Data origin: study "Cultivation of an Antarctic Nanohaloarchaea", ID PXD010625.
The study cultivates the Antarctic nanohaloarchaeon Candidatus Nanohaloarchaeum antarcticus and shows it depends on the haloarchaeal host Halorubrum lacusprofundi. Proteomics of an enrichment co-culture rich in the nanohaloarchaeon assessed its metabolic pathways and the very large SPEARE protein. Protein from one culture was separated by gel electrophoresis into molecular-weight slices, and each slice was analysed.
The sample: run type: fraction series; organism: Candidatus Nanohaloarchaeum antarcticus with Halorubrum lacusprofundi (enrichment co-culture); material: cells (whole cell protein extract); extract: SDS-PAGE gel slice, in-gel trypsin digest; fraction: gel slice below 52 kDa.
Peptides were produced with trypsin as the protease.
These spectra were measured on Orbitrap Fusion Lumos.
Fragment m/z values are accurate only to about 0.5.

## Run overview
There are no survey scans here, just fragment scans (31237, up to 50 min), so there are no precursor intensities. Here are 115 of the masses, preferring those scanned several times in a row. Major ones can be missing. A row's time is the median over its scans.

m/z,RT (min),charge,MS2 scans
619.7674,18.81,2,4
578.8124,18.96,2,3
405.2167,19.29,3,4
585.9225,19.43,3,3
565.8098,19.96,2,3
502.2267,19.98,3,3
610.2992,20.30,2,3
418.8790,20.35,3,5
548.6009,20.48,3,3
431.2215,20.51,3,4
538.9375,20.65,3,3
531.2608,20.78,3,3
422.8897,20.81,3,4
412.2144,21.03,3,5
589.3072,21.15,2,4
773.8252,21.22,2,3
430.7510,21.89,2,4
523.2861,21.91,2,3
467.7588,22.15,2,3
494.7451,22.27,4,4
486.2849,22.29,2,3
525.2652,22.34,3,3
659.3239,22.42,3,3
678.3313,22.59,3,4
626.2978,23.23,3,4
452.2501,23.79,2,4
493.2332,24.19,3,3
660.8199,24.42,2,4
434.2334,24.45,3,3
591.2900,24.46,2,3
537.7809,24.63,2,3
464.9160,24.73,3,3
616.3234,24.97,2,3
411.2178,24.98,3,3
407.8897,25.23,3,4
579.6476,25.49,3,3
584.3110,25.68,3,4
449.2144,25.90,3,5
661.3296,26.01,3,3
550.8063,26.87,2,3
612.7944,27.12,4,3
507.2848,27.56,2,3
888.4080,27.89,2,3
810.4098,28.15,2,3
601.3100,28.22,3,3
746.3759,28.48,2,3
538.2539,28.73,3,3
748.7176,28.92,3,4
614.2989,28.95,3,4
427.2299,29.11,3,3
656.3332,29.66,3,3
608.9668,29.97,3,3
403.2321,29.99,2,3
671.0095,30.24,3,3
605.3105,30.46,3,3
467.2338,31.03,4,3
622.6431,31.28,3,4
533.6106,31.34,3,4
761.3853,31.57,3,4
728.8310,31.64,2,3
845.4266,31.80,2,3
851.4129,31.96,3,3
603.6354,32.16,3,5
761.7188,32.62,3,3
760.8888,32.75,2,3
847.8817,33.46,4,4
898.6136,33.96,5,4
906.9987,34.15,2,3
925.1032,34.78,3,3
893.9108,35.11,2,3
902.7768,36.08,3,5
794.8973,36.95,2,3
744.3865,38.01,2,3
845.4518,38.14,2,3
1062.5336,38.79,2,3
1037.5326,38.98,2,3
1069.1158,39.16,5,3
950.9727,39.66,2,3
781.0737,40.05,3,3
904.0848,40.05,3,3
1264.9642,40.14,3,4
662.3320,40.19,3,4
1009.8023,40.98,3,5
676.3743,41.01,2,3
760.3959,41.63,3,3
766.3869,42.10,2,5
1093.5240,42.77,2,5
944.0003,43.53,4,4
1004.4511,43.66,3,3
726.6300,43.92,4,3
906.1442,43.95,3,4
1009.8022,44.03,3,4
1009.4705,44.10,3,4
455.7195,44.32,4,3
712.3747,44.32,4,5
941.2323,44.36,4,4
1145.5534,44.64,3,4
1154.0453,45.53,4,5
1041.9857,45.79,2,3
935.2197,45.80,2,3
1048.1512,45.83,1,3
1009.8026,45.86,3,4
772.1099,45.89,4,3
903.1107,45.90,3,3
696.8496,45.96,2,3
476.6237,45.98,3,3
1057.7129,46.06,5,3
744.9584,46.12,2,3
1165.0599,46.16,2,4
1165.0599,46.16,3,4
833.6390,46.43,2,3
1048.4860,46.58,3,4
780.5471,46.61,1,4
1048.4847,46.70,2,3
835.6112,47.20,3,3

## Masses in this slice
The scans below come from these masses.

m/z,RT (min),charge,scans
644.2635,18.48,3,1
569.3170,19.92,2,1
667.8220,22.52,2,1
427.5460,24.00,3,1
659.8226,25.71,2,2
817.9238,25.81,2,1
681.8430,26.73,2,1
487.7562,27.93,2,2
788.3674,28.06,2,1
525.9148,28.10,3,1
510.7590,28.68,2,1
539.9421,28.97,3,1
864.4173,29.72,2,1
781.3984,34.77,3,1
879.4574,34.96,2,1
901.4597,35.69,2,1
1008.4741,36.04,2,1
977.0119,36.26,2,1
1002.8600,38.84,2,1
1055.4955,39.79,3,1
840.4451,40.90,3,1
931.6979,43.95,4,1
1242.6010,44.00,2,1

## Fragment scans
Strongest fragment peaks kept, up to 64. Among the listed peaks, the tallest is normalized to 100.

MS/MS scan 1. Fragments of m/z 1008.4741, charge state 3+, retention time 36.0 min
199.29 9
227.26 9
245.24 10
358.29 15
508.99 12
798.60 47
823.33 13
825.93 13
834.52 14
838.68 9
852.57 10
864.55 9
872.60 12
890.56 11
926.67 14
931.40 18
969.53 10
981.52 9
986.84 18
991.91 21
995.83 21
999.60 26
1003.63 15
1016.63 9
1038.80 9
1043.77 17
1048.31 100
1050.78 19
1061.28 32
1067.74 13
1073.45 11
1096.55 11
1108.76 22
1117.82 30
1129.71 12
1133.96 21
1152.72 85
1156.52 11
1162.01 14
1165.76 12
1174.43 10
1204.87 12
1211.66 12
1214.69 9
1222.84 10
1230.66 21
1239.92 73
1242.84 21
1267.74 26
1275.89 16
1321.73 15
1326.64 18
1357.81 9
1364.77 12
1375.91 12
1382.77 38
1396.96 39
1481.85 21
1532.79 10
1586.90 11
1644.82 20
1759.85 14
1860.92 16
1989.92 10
Best match: AAESGEPFLMETDYVDDPEKPGMVLGPK as its M+1 isotope
Confidence in the match: very strong
Competing matches: none close
Peak assignments: 227.26 (y2-NH3), 798.60 (y8), 823.33 (y15++), 926.67 (y9), 931.40 (y17++), 995.83 (y18++), 1061.28 (y19++), 1108.76 (y20-H2O++), 1117.82 (y20++), 1152.72 (y11), 1162.01 (b21++), 1230.66 (y22-H2O++), 1239.92 (y22++), 1267.74 (y12), 1364.77 (y13-H2O), 1382.77 (y13), 1481.85 (y14), 1644.82 (y15), 1759.85 (y16), 1860.92 (y17), 1989.92 (y18)

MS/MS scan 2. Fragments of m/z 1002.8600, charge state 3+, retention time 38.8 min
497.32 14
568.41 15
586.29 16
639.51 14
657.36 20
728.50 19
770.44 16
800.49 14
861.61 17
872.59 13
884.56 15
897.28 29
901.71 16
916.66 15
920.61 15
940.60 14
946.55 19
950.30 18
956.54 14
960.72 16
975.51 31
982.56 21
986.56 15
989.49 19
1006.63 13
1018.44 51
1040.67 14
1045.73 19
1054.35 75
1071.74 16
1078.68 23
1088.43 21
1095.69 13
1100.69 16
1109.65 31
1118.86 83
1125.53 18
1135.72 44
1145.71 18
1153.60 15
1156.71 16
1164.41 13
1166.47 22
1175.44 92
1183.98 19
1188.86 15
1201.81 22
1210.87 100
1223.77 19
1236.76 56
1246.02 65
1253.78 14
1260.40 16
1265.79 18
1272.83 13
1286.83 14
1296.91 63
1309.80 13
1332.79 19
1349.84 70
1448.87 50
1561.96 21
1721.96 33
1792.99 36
Best match: ADVQTAALEASGVAC[Carbamidomethyl]LVLTGGHRPSGAVLGK as its M+1 isotope
Confidence in the match: moderate
Competing matches: ADVQ[Deamidated]TAALEASGVAC[Carbamidomethyl]LVLTGGHRPSGAVLGK (very weak)
The extra dalton could be deamidation or an isotope peak.
Peak assignments (best match): 497.32 (b5-H2O), 568.41 (y12++ or b6-H2O), 586.29 (b6), 657.36 (b7), 728.50 (y8), 770.44 (b8), 861.61 (y17++), 884.56 (y9), 897.28 (y18++ or b28+++), 940.60 (y29+++), 946.55 (y19++), 975.51 (y20++), 1018.44 (y21++), 1054.35 (y22++), 1078.68 (y11), 1109.65 (y23-H2O++), 1118.86 (y23++), 1135.72 (y12), 1175.44 (y24++), 1201.81 (y25-H2O++), 1210.87 (y25++), 1236.76 (y13), 1246.02 (y26++), 1260.40 (b26++), 1286.83 (b27-H2O++), 1296.91 (y27++), 1332.79 (y14-NH3), 1349.84 (y14), 1448.87 (y15), 1561.96 (y16), 1721.96 (y17), 1792.99 (y18)

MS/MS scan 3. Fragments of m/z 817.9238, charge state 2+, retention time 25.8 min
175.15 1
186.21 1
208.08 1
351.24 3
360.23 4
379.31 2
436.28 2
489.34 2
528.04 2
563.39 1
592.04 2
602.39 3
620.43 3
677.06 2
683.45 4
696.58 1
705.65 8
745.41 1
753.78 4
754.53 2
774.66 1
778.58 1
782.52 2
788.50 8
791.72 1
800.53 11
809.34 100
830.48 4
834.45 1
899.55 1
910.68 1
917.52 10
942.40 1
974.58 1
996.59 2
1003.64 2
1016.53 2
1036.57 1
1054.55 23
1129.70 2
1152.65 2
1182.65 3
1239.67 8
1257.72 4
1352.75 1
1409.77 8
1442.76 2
Best match: QPGLGKHEWLEGQR
Confidence in the match: very strong
Competing matches: none close
Peak assignments: 175.15 (y1), 360.23 (y3), 436.28 (b5-NH3), 528.04 (y8++), 563.39 (b6-H2O), 602.39 (y5), 620.43 (y10++), 705.65 (y12++), 788.50 (y6), 809.34 (parent-H2O++), 830.48 (b8-NH3), 917.52 (y7), 1054.55 (y8), 1129.70 (b10-NH3), 1182.65 (y9), 1239.67 (y10), 1257.72 (b11-H2O), 1409.77 (y12), 1442.76 (b13-H2O)

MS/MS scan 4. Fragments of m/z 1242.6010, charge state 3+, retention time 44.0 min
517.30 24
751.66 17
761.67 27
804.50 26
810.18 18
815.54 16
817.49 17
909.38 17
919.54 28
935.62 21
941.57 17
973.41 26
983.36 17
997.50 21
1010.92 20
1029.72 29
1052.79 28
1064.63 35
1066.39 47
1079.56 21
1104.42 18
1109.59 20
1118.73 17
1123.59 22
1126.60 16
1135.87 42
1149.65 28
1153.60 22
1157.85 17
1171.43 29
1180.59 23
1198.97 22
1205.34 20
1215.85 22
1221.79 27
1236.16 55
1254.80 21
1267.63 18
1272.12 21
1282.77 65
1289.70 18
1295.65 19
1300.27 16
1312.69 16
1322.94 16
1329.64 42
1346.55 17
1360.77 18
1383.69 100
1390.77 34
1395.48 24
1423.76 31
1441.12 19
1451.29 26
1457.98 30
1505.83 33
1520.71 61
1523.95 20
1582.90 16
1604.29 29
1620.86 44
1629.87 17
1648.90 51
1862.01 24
Best match: AYAAEREQFGGPIDDIQTIQHTFAEMATDISAAR as its M+2 isotope
Confidence in the match: very strong
Competing matches: none close
Peak assignments: 517.30 (y5), 804.50 (y8), 919.54 (b8), 935.62 (y9), 1029.72 (b19-H2O++), 1052.79 (y19++), 1064.63 (y10), 1123.59 (b10), 1171.43 (b21++), 1180.59 (b11), 1221.79 (b22++), 1236.16 (parent-H2O+++), 1282.77 (y12), 1329.64 (y25++), 1383.69 (y13), 1390.77 (b13), 1395.48 (b25++), 1505.83 (b14), 1520.71 (y14), 1604.29 (b29++), 1620.86 (b15), 1648.90 (y15), 1862.01 (b17)

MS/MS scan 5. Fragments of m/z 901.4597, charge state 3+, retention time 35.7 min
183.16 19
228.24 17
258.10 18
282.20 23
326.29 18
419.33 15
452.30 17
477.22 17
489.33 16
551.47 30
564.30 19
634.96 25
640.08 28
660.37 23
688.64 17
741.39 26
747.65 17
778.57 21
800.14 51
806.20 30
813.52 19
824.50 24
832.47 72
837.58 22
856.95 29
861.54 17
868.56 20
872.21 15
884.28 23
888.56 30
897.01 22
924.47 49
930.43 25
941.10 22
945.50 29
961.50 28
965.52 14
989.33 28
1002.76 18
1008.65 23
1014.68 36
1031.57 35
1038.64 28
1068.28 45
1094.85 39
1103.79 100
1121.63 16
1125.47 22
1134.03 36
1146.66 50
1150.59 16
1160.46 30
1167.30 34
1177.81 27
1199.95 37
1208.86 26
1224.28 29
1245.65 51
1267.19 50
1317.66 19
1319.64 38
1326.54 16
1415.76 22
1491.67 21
Best match: GIDPIAGTETTTEGLVDQATEIRDAK as its M+1 isotope
Confidence in the match: very strong
Competing matches: none close
Peak assignments: 258.10 (a3), 452.30 (y8++), 489.33 (y4), 634.96 (b13-H2O++), 778.57 (b16++), 806.20 (y23+++), 832.47 (y7), 924.47 (y17++), 989.33 (y18++), 1031.57 (y9), 1038.64 (b11-H2O), 1068.28 (y20++), 1103.79 (y21++), 1146.66 (y10), 1160.46 (y22++), 1208.86 (y23++), 1245.65 (y11), 1415.76 (y13)

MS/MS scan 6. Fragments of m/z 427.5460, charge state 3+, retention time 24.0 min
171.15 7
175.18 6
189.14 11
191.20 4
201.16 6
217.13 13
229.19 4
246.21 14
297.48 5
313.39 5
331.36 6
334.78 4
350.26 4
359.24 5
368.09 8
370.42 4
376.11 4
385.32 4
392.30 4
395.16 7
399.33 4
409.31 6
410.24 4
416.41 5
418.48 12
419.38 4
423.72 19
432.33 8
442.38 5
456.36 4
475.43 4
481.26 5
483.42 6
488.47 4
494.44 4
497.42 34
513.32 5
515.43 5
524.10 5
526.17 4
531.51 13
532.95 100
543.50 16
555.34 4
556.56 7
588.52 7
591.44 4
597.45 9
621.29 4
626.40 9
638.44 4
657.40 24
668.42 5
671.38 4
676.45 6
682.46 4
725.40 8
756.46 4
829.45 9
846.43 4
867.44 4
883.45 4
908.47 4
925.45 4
Best match: SEAFGTEVERR
Confidence in the match: very strong
Competing matches: none close
Peak assignments: 175.18 (y1), 189.14 (a2), 217.13 (b2), 331.36 (y2), 395.16 (y6++), 423.72 (y7++), 497.42 (y8++), 532.95 (y9++), 597.45 (y10++), 829.45 (y7-NH3), 846.43 (y7)

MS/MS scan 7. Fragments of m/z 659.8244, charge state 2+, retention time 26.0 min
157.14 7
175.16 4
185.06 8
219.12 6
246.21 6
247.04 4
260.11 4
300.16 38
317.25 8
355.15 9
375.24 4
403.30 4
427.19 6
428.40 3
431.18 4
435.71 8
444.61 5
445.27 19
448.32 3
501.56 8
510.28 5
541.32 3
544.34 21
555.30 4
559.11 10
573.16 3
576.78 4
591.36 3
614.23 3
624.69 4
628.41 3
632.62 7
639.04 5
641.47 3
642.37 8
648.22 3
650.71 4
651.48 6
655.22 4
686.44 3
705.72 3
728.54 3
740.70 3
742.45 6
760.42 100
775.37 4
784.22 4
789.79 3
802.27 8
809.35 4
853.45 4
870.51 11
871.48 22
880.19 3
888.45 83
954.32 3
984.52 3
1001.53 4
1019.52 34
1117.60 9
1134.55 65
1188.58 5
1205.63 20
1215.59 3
Best match: LADMQTN[Deamidated]VQAAR
Confidence in the match: very strong
Competing matches: none close
Peak assignments: 175.16 (y1), 185.06 (b2), 246.21 (y2), 300.16 (b3), 317.25 (y3), 403.30 (a4), 427.19 (y4-H2O), 431.18 (b4), 435.71 (y8-H2O++), 445.27 (y4), 510.28 (y9++), 541.32 (b5-H2O), 544.34 (y5), 559.11 (b5 or y10-H2O++), 742.45 (y7-H2O), 760.42 (y7), 775.37 (b7), 870.51 (y8-H2O), 871.48 (y8-NH3), 888.45 (y8), 984.52 (b9-H2O), 1001.53 (y9-H2O), 1019.52 (y9), 1117.60 (y10-NH3), 1134.55 (y10), 1188.58 (y11-NH3), 1205.63 (y11)

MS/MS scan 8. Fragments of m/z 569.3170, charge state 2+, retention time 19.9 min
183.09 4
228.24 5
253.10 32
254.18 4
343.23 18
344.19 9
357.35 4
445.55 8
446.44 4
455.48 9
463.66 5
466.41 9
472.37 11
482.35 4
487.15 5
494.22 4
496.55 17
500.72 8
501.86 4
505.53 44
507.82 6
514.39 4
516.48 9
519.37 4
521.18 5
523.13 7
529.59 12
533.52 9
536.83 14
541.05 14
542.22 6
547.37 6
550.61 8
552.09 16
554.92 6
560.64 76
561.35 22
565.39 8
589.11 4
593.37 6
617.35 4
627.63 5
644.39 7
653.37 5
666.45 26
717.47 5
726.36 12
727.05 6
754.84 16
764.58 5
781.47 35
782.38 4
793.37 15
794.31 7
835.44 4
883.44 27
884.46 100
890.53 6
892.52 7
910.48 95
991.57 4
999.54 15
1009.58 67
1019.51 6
Best match: KVEDTVYRK
Confidence in the match: very strong
Competing matches: none close
Peak assignments: 228.24 (b2), 357.35 (b3), 466.41 (y3), 472.37 (b4), 496.55 (b8++ or y8-H2O++), 505.53 (y8++), 547.37 (y4-H2O), 560.64 (parent-H2O++), 565.39 (y4), 644.39 (a6), 666.45 (y5), 781.47 (y6), 782.38 (y6 isotope), 835.44 (b7), 892.52 (y7-H2O), 910.48 (y7), 1009.58 (y8)

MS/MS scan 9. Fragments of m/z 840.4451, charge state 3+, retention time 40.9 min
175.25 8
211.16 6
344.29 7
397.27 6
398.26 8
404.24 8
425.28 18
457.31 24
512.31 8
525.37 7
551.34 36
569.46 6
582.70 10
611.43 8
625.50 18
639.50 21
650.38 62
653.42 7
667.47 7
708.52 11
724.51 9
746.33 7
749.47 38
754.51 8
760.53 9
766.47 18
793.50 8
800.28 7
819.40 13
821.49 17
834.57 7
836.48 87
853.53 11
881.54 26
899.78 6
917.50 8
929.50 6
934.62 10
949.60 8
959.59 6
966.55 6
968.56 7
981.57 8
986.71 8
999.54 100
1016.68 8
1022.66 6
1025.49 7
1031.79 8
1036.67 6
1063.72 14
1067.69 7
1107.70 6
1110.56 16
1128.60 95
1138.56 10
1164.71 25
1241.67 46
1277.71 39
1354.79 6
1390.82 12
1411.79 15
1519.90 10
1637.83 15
Best match: SKQIPIVDPEGLLEYSVVFNDR as its M+1 isotope
Confidence in the match: very strong
Competing matches: none close
Peak assignments: 175.25 (y1), 344.29 (b3), 404.24 (y3), 457.31 (b4), 551.34 (y4), 582.70 (b11++), 639.50 (b12++ or a6), 650.38 (y5), 667.47 (b6), 749.47 (y6), 760.53 (b14++), 766.47 (b7), 819.40 (y7-NH3 or y14++), 836.48 (y7), 853.53 (a8), 881.54 (b8), 917.50 (y16-H2O++), 981.57 (y8-H2O), 999.54 (y8), 1022.66 (y18-H2O++), 1031.79 (y18++), 1107.70 (b10), 1110.56 (y9-H2O), 1128.60 (y9), 1164.71 (b11), 1241.67 (y10), 1277.71 (b12), 1354.79 (y11), 1390.82 (b13), 1411.79 (y12), 1519.90 (b14), 1637.83 (y14)

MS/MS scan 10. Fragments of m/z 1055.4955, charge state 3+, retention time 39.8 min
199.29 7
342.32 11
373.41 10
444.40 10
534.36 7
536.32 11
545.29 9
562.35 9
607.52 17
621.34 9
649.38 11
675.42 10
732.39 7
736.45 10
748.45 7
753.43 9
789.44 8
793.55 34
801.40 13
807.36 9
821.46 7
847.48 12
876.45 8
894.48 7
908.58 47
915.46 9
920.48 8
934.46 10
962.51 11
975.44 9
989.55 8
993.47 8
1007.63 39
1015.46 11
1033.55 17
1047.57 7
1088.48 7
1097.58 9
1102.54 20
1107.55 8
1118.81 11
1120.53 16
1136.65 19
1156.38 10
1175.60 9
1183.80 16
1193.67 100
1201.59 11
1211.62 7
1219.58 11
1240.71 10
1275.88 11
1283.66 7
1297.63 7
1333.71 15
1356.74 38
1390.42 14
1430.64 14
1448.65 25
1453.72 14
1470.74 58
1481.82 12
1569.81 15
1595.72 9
Best match: LIDFGEGDDASVDGGFVNYGEVDGEYALIK
Confidence in the match: very strong
Competing matches: none close
Peak assignments: 199.29 (a2), 342.32 (b3), 373.41 (y3), 444.40 (y4), 607.52 (y5), 675.42 (b6), 732.39 (b7), 736.45 (y6), 789.44 (b16-H2O++), 793.55 (y7), 847.48 (b8), 908.58 (y8), 934.46 (a9), 962.51 (b9), 989.55 (y9-H2O), 1007.63 (y9), 1033.55 (b10), 1120.53 (b11), 1136.65 (y10), 1175.60 (y11-H2O), 1193.67 (y11), 1201.59 (b12-H2O), 1219.58 (b12), 1356.74 (y12), 1430.64 (b15-H2O), 1448.65 (b15), 1470.74 (y13), 1569.81 (y14), 1595.72 (b16)

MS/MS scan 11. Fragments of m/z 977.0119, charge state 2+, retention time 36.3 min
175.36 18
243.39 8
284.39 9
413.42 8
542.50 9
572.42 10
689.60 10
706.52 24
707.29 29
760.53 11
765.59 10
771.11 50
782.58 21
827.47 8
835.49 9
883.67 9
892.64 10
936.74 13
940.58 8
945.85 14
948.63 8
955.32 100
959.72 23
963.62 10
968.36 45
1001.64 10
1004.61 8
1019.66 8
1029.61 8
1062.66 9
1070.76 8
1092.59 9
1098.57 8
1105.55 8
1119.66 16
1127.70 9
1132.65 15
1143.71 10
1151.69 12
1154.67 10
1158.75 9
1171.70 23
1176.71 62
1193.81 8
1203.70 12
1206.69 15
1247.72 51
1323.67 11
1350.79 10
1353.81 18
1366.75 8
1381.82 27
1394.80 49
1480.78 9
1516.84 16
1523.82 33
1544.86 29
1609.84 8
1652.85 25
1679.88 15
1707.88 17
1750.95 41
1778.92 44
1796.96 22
Best match: not identified

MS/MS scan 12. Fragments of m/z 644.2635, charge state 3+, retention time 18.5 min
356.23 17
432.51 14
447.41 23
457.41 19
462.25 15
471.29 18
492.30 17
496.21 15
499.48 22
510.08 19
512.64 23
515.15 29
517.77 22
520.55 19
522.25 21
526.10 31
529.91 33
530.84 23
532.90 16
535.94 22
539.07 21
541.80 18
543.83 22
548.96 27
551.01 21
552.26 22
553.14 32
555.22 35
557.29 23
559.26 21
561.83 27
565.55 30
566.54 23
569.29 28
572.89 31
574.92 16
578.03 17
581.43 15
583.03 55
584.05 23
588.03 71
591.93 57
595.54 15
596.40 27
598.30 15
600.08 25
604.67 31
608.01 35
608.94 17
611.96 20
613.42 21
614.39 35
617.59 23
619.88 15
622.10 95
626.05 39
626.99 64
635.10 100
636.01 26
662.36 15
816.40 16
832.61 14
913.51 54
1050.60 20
Best match: none found

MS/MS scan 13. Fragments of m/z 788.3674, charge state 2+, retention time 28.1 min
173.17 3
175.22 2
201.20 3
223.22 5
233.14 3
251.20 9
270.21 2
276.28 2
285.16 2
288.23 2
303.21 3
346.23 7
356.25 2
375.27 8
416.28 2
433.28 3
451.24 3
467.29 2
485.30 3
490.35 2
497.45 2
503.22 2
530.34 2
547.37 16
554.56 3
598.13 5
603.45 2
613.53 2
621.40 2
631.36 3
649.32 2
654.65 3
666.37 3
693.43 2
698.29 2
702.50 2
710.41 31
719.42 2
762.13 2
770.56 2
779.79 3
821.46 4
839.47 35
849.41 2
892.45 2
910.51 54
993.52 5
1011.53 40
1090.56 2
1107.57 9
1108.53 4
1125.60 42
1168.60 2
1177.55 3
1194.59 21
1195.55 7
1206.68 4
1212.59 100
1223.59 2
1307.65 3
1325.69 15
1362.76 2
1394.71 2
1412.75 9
Best match: YSISNTAEYGDVTR
Confidence in the match: very strong
Competing matches: none close
Peak assignments: 175.22 (y1), 223.22 (a2), 233.14 (b2-H2O), 251.20 (b2), 276.28 (y2), 346.23 (b3-H2O), 375.27 (y3), 433.28 (b4-H2O), 451.24 (b4), 490.35 (y4), 497.45 (y9-H2O++), 547.37 (y5 or b5-H2O), 649.32 (b6-NH3), 666.37 (b6), 710.41 (y6), 719.42 (b7-H2O), 821.46 (y7-H2O), 839.47 (y7), 849.41 (b8-NH3), 892.45 (y8-H2O), 910.51 (y8), 993.52 (y9-H2O), 1011.53 (y9), 1107.57 (y10-H2O), 1125.60 (y10), 1194.59 (y11-H2O), 1212.59 (y11), 1307.65 (y12-H2O), 1325.69 (y12), 1394.71 (y13-H2O), 1412.75 (y13)

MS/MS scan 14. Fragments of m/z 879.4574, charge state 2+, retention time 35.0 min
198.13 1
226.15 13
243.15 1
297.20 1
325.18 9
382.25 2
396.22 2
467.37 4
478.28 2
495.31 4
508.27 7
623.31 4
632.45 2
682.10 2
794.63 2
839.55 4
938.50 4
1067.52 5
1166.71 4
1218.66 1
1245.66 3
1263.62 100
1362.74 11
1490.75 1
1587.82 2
Best match: GLPQVPVEVTDDGYIR
Confidence in the match: very strong
Competing matches: none close
Peak assignments: 396.22 (b4), 467.37 (a5), 478.28 (b5-NH3), 495.31 (b5), 508.27 (y4), 623.31 (y5), 632.45 (y11++), 839.55 (y7), 938.50 (y8), 1067.52 (y9), 1166.71 (y10), 1245.66 (y11-H2O), 1263.62 (y11), 1362.74 (y12), 1490.75 (y13), 1587.82 (y14)

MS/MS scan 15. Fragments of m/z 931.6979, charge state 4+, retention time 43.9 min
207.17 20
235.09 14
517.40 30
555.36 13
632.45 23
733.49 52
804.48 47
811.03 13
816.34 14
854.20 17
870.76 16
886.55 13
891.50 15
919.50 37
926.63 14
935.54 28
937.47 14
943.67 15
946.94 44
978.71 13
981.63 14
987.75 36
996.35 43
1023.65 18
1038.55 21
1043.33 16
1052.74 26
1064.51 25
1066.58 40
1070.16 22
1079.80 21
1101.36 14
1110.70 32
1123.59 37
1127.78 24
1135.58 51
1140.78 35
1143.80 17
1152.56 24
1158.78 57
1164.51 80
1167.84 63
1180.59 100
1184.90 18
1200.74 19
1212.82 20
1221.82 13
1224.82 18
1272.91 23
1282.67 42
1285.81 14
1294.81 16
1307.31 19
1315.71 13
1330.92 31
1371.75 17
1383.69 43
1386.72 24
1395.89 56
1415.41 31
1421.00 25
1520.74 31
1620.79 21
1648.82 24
Best match: AYAAEREQFGGPIDDIQTIQHTFAEMATDISAAR
Confidence in the match: very strong
Competing matches: none close
Peak assignments: 207.17 (a2), 235.09 (b2), 517.40 (y5), 632.45 (y6), 733.49 (y7), 804.48 (y8), 811.03 (b15++), 891.50 (a8), 919.50 (b8), 935.54 (y9), 978.71 (y27+++), 996.35 (y18++), 1038.55 (b19++ or a9), 1052.74 (y19++), 1064.51 (y10), 1066.58 (b9), 1070.16 (b29+++), 1123.59 (b10), 1135.58 (y11), 1152.56 (a11), 1167.84 (y21++), 1180.59 (b11), 1212.82 (b22-H2O++), 1221.82 (b22++), 1272.91 (y23++), 1282.67 (y12), 1330.92 (b24++), 1383.69 (y13), 1520.74 (y14), 1620.79 (b15), 1648.82 (y15)

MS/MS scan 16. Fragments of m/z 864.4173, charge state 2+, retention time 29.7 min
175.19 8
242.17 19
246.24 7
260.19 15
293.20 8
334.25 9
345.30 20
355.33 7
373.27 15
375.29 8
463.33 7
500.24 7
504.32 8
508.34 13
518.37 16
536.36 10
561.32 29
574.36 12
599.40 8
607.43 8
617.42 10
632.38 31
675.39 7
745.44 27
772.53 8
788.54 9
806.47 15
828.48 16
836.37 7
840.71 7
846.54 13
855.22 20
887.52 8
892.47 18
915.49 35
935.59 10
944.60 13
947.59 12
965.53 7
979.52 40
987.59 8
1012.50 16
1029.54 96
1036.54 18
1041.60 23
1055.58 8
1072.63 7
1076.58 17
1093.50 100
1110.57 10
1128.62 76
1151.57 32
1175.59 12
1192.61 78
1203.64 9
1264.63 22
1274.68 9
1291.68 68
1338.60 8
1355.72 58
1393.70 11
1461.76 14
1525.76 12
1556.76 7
Best match: TTGLYVNSM[Oxidation]LAGEEAR
Confidence in the match: very strong
Competing matches: none close
Peak assignments: 242.17 (b3-H2O), 246.24 (y2), 260.19 (b3), 345.30 (a4), 355.33 (b4-H2O), 373.27 (b4), 375.29 (y3), 504.32 (y4), 508.34 (a5), 518.37 (b5-H2O), 536.36 (b5), 561.32 (y5), 607.43 (a6), 617.42 (b6-H2O), 632.38 (y6), 745.44 (y7), 836.37 (b8), 892.47 (y8), 965.53 (b9-H2O), 979.52 (y9), 1076.58 (y10-NH3), 1093.50 (y10), 1175.59 (y11-NH3), 1192.61 (y11), 1338.60 (y12-NH3), 1355.72 (y12), 1525.76 (y14)

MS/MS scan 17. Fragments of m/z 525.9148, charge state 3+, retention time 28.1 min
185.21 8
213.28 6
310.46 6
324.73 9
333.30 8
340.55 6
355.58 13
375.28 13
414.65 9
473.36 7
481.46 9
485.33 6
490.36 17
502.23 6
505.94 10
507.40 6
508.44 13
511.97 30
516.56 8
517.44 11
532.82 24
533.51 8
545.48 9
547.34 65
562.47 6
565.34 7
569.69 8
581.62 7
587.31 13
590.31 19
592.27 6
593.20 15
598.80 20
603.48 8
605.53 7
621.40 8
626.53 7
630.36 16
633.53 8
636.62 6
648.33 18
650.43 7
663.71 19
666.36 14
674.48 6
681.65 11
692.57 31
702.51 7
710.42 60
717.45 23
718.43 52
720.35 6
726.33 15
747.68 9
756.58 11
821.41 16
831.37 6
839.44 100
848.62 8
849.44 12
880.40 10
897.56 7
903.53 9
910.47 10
Same neutral mass as scan 13, in a different charge state and at about the same time. Shared peaks include that scan's b6, y3, y4, y6, y7 and y8.
Best match: YSISNTAEYGDVTR
Confidence in the match: very strong
Competing matches: none close
Peak assignments: 375.28 (y3), 473.36 (y4-NH3), 490.36 (y4), 547.34 (y5), 565.34 (b5), 592.27 (b11-H2O++), 648.33 (b6-H2O), 663.71 (y12++), 666.36 (b6), 692.57 (b13-H2O++), 710.42 (y6), 720.35 (b7-NH3), 821.41 (y7-H2O), 839.44 (y7), 849.44 (b8-NH3), 910.47 (y8)

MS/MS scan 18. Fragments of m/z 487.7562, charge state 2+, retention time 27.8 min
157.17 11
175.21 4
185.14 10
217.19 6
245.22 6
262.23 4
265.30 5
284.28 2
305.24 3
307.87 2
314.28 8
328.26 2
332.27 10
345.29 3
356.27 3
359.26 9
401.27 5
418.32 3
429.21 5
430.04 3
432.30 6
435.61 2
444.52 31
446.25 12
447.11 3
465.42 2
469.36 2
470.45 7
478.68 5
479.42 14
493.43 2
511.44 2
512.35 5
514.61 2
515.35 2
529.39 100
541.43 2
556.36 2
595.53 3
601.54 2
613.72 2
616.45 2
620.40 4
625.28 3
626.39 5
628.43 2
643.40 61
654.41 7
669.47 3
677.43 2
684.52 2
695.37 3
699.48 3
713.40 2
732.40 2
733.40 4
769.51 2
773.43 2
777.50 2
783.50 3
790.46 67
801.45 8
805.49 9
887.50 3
Best match: SPFNPSGIR
Confidence in the match: very strong
Competing matches: none close
Peak assignments: 157.17 (a2 or y1-H2O), 175.21 (y1), 185.14 (b2), 314.28 (b3-H2O), 328.26 (y3-NH3), 332.27 (b3), 345.29 (y3), 429.21 (b4-NH3), 432.30 (y4), 444.52 (y8++), 446.25 (b4), 447.11 (b4 isotope), 512.35 (y5-NH3), 515.35 (a5), 529.39 (y5), 626.39 (y6-NH3), 643.40 (y6), 773.43 (y7-NH3), 783.50 (b8-NH3), 790.46 (y7), 887.50 (y8)

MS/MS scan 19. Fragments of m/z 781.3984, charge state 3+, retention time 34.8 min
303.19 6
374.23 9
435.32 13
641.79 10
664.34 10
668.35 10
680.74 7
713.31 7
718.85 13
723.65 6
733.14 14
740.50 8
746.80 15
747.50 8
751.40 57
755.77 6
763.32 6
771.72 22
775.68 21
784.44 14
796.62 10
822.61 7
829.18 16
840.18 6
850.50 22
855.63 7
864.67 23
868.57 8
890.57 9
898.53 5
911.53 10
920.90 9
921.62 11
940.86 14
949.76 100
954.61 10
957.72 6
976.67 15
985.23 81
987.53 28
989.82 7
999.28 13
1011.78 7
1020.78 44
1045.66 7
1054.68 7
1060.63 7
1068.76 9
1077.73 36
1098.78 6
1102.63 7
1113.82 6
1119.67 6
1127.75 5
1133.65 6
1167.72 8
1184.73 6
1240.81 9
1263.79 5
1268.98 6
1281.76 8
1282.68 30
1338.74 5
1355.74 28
Best match: STNAAGLADRLGLDHVSGGDIFR
Confidence in the match: very strong
Competing matches: none close
Peak assignments: 303.19 (b3), 374.23 (b4), 435.32 (y3), 664.34 (y6), 668.35 (b8-H2O), 718.85 (y21+++), 751.40 (y7), 771.72 (y14++), 775.68 (parent-H2O+++), 784.44 (b9-NH3), 796.62 (b16++), 829.18 (y15++), 840.18 (b17++), 850.50 (y8), 855.63 (y16-H2O++), 864.67 (y16++), 868.57 (b18++), 920.90 (y17++), 949.76 (y18++), 954.61 (b20++), 985.23 (y19++), 987.53 (y9), 1020.78 (y20++), 1068.76 (y21-H2O++), 1077.73 (y21++), 1102.63 (y10), 1127.75 (b12), 1240.81 (b13), 1338.74 (b14-NH3), 1355.74 (b14)

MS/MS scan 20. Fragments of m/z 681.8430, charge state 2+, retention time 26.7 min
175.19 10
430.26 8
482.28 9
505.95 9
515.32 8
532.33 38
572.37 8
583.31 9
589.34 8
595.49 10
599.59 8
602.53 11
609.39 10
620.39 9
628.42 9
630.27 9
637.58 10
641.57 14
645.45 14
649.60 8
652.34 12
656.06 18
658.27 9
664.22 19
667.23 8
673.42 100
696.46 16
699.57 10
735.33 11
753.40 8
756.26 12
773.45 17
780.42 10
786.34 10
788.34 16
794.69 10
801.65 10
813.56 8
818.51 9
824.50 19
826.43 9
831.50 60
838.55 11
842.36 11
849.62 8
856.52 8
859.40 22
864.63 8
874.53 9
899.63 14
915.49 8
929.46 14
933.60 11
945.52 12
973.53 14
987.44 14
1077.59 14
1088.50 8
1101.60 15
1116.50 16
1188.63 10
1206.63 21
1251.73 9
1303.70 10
Best match: REMDLQSLQSR
Confidence in the match: very strong
Competing matches: none close
Peak assignments: 175.19 (y1), 515.32 (b4-NH3), 532.33 (b4), 572.37 (y5-H2O), 628.42 (b5-NH3), 645.45 (b5), 773.45 (b6), 831.50 (y7), 842.36 (b7-H2O), 945.52 (a8), 973.53 (b8), 1077.59 (y9), 1101.60 (b9), 1188.63 (b10), 1206.63 (y10)

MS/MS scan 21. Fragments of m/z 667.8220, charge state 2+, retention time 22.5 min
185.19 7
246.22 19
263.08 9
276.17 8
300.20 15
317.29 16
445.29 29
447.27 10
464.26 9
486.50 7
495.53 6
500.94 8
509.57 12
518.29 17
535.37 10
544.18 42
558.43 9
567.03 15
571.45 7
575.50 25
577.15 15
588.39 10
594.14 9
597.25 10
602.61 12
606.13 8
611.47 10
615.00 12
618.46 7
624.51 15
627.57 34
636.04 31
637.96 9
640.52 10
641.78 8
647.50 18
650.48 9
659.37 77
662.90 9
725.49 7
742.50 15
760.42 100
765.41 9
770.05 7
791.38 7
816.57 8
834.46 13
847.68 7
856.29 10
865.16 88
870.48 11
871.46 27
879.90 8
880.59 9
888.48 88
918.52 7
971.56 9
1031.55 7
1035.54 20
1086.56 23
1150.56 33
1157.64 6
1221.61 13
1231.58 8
Against scan 7, this peptide measures about 16.00 Da heavier. The peaks in common include that scan's b2, b3, y2, y3, y4, y5, y7 and y8. Shifted by that mass, divided by the ion's charge: scan 7's b4 to 447.27, b7 to 791.38, y9 to 1035.54, y9++ to 518.29, y10 to 1150.56.
Best match: LADM[Oxidation]QTN[Deamidated]VQAAR
Confidence in the match: very strong
Competing matches: none close
Peak assignments: 185.19 (b2), 246.22 (y2), 300.20 (b3), 317.29 (y3), 445.29 (y4), 447.27 (b4), 518.29 (y9++), 544.18 (y5), 611.47 (y11++), 659.37 (y6), 760.42 (y7), 791.38 (b7), 870.48 (y8-H2O), 871.46 (y8-NH3), 888.48 (y8), 1035.54 (y9), 1150.56 (y10), 1221.61 (y11)

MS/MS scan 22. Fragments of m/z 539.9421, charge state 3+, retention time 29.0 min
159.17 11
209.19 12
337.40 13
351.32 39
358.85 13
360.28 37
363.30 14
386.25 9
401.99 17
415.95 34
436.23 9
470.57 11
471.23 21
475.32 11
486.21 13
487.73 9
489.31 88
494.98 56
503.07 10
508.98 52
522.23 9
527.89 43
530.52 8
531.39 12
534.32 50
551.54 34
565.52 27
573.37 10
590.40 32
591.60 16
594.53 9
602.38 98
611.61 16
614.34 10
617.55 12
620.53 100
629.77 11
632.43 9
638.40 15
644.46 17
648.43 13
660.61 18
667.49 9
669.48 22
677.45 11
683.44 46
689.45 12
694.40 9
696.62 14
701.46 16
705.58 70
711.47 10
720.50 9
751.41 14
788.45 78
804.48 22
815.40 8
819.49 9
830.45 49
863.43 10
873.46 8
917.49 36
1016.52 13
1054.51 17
Compared with scan 3, the neutral mass is about 17.03 Da lighter. Shared peaks include scan 3's y3, y5, y6, y7, y8, y8++, y10++ and y12++.
Best match: [Gln->pyro-Glu]-QPGLGKHEWLEGQR
Confidence in the match: very strong
Competing matches: none close
Peak assignments: 159.17 (imm. W), 209.19 (b2), 351.32 (b7++), 360.28 (y3), 415.95 (b8++), 436.23 (b5), 471.23 (y4-H2O), 489.31 (y4), 508.98 (b9++), 527.89 (y8++), 534.32 (parent-H2O+++), 565.52 (b10++), 602.38 (y5), 620.53 (y10++), 629.77 (b11++), 683.44 (b7-H2O), 701.46 (b7), 705.58 (y12++), 788.45 (y6), 830.45 (b8), 917.49 (y7), 1016.52 (b9), 1054.51 (y8)

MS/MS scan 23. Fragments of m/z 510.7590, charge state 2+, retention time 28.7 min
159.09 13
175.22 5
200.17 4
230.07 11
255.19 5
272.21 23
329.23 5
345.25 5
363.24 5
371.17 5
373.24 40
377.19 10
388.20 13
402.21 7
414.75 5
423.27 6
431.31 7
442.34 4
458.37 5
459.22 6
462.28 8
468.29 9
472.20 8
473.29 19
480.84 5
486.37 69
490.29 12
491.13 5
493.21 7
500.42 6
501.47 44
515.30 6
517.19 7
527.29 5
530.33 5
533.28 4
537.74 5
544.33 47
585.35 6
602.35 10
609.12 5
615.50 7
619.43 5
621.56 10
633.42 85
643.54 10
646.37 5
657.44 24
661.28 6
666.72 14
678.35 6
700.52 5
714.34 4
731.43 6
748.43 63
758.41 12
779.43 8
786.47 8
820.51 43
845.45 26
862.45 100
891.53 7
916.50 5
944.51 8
Best match: SANDFLTPR
Confidence in the match: very strong
Competing matches: none close
Peak assignments: 159.09 (b2), 175.22 (y1), 272.21 (y2), 371.17 (b4-NH3), 373.24 (y3), 388.20 (b4), 468.29 (y4-H2O), 486.37 (y4), 501.47 (parent-H2O++), 517.19 (b5-H2O), 633.42 (y5), 748.43 (y6), 845.45 (y7-NH3), 862.45 (y7), 916.50 (y8-NH3)

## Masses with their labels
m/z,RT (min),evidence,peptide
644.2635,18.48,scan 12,unknown
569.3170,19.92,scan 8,KVEDTVYRK
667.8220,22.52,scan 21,LADM[Oxidation]QTN[Deamidated]VQAAR
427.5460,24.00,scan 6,SEAFGTEVERR
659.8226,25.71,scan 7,LADMQTN[Deamidated]VQAAR
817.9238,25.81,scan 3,QPGLGKHEWLEGQR
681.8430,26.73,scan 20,REMDLQSLQSR
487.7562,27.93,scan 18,SPFNPSGIR
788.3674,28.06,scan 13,YSISNTAEYGDVTR
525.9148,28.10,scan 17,YSISNTAEYGDVTR
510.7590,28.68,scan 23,SANDFLTPR
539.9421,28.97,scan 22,[Gln->pyro-Glu]-QPGLGKHEWLEGQR
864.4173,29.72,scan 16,TTGLYVNSM[Oxidation]LAGEEAR
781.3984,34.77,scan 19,STNAAGLADRLGLDHVSGGDIFR
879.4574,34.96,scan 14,GLPQVPVEVTDDGYIR
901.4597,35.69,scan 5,GIDPIAGTETTTEGLVDQATEIRDAK as its M+1 isotope
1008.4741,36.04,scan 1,AAESGEPFLMETDYVDDPEKPGMVLGPK as its M+1 isotope
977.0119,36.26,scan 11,unknown
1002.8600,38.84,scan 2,ADVQTAALEASGVAC[Carbamidomethyl]LVLTGGHRPSGAVLGK as its M+1 isotope (uncertain)
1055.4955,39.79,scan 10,LIDFGEGDDASVDGGFVNYGEVDGEYALIK
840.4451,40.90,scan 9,SKQIPIVDPEGLLEYSVVFNDR as its M+1 isotope
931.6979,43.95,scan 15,AYAAEREQFGGPIDDIQTIQHTFAEMATDISAAR
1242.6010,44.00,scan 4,AYAAEREQFGGPIDDIQTIQHTFAEMATDISAAR as its M+2 isotope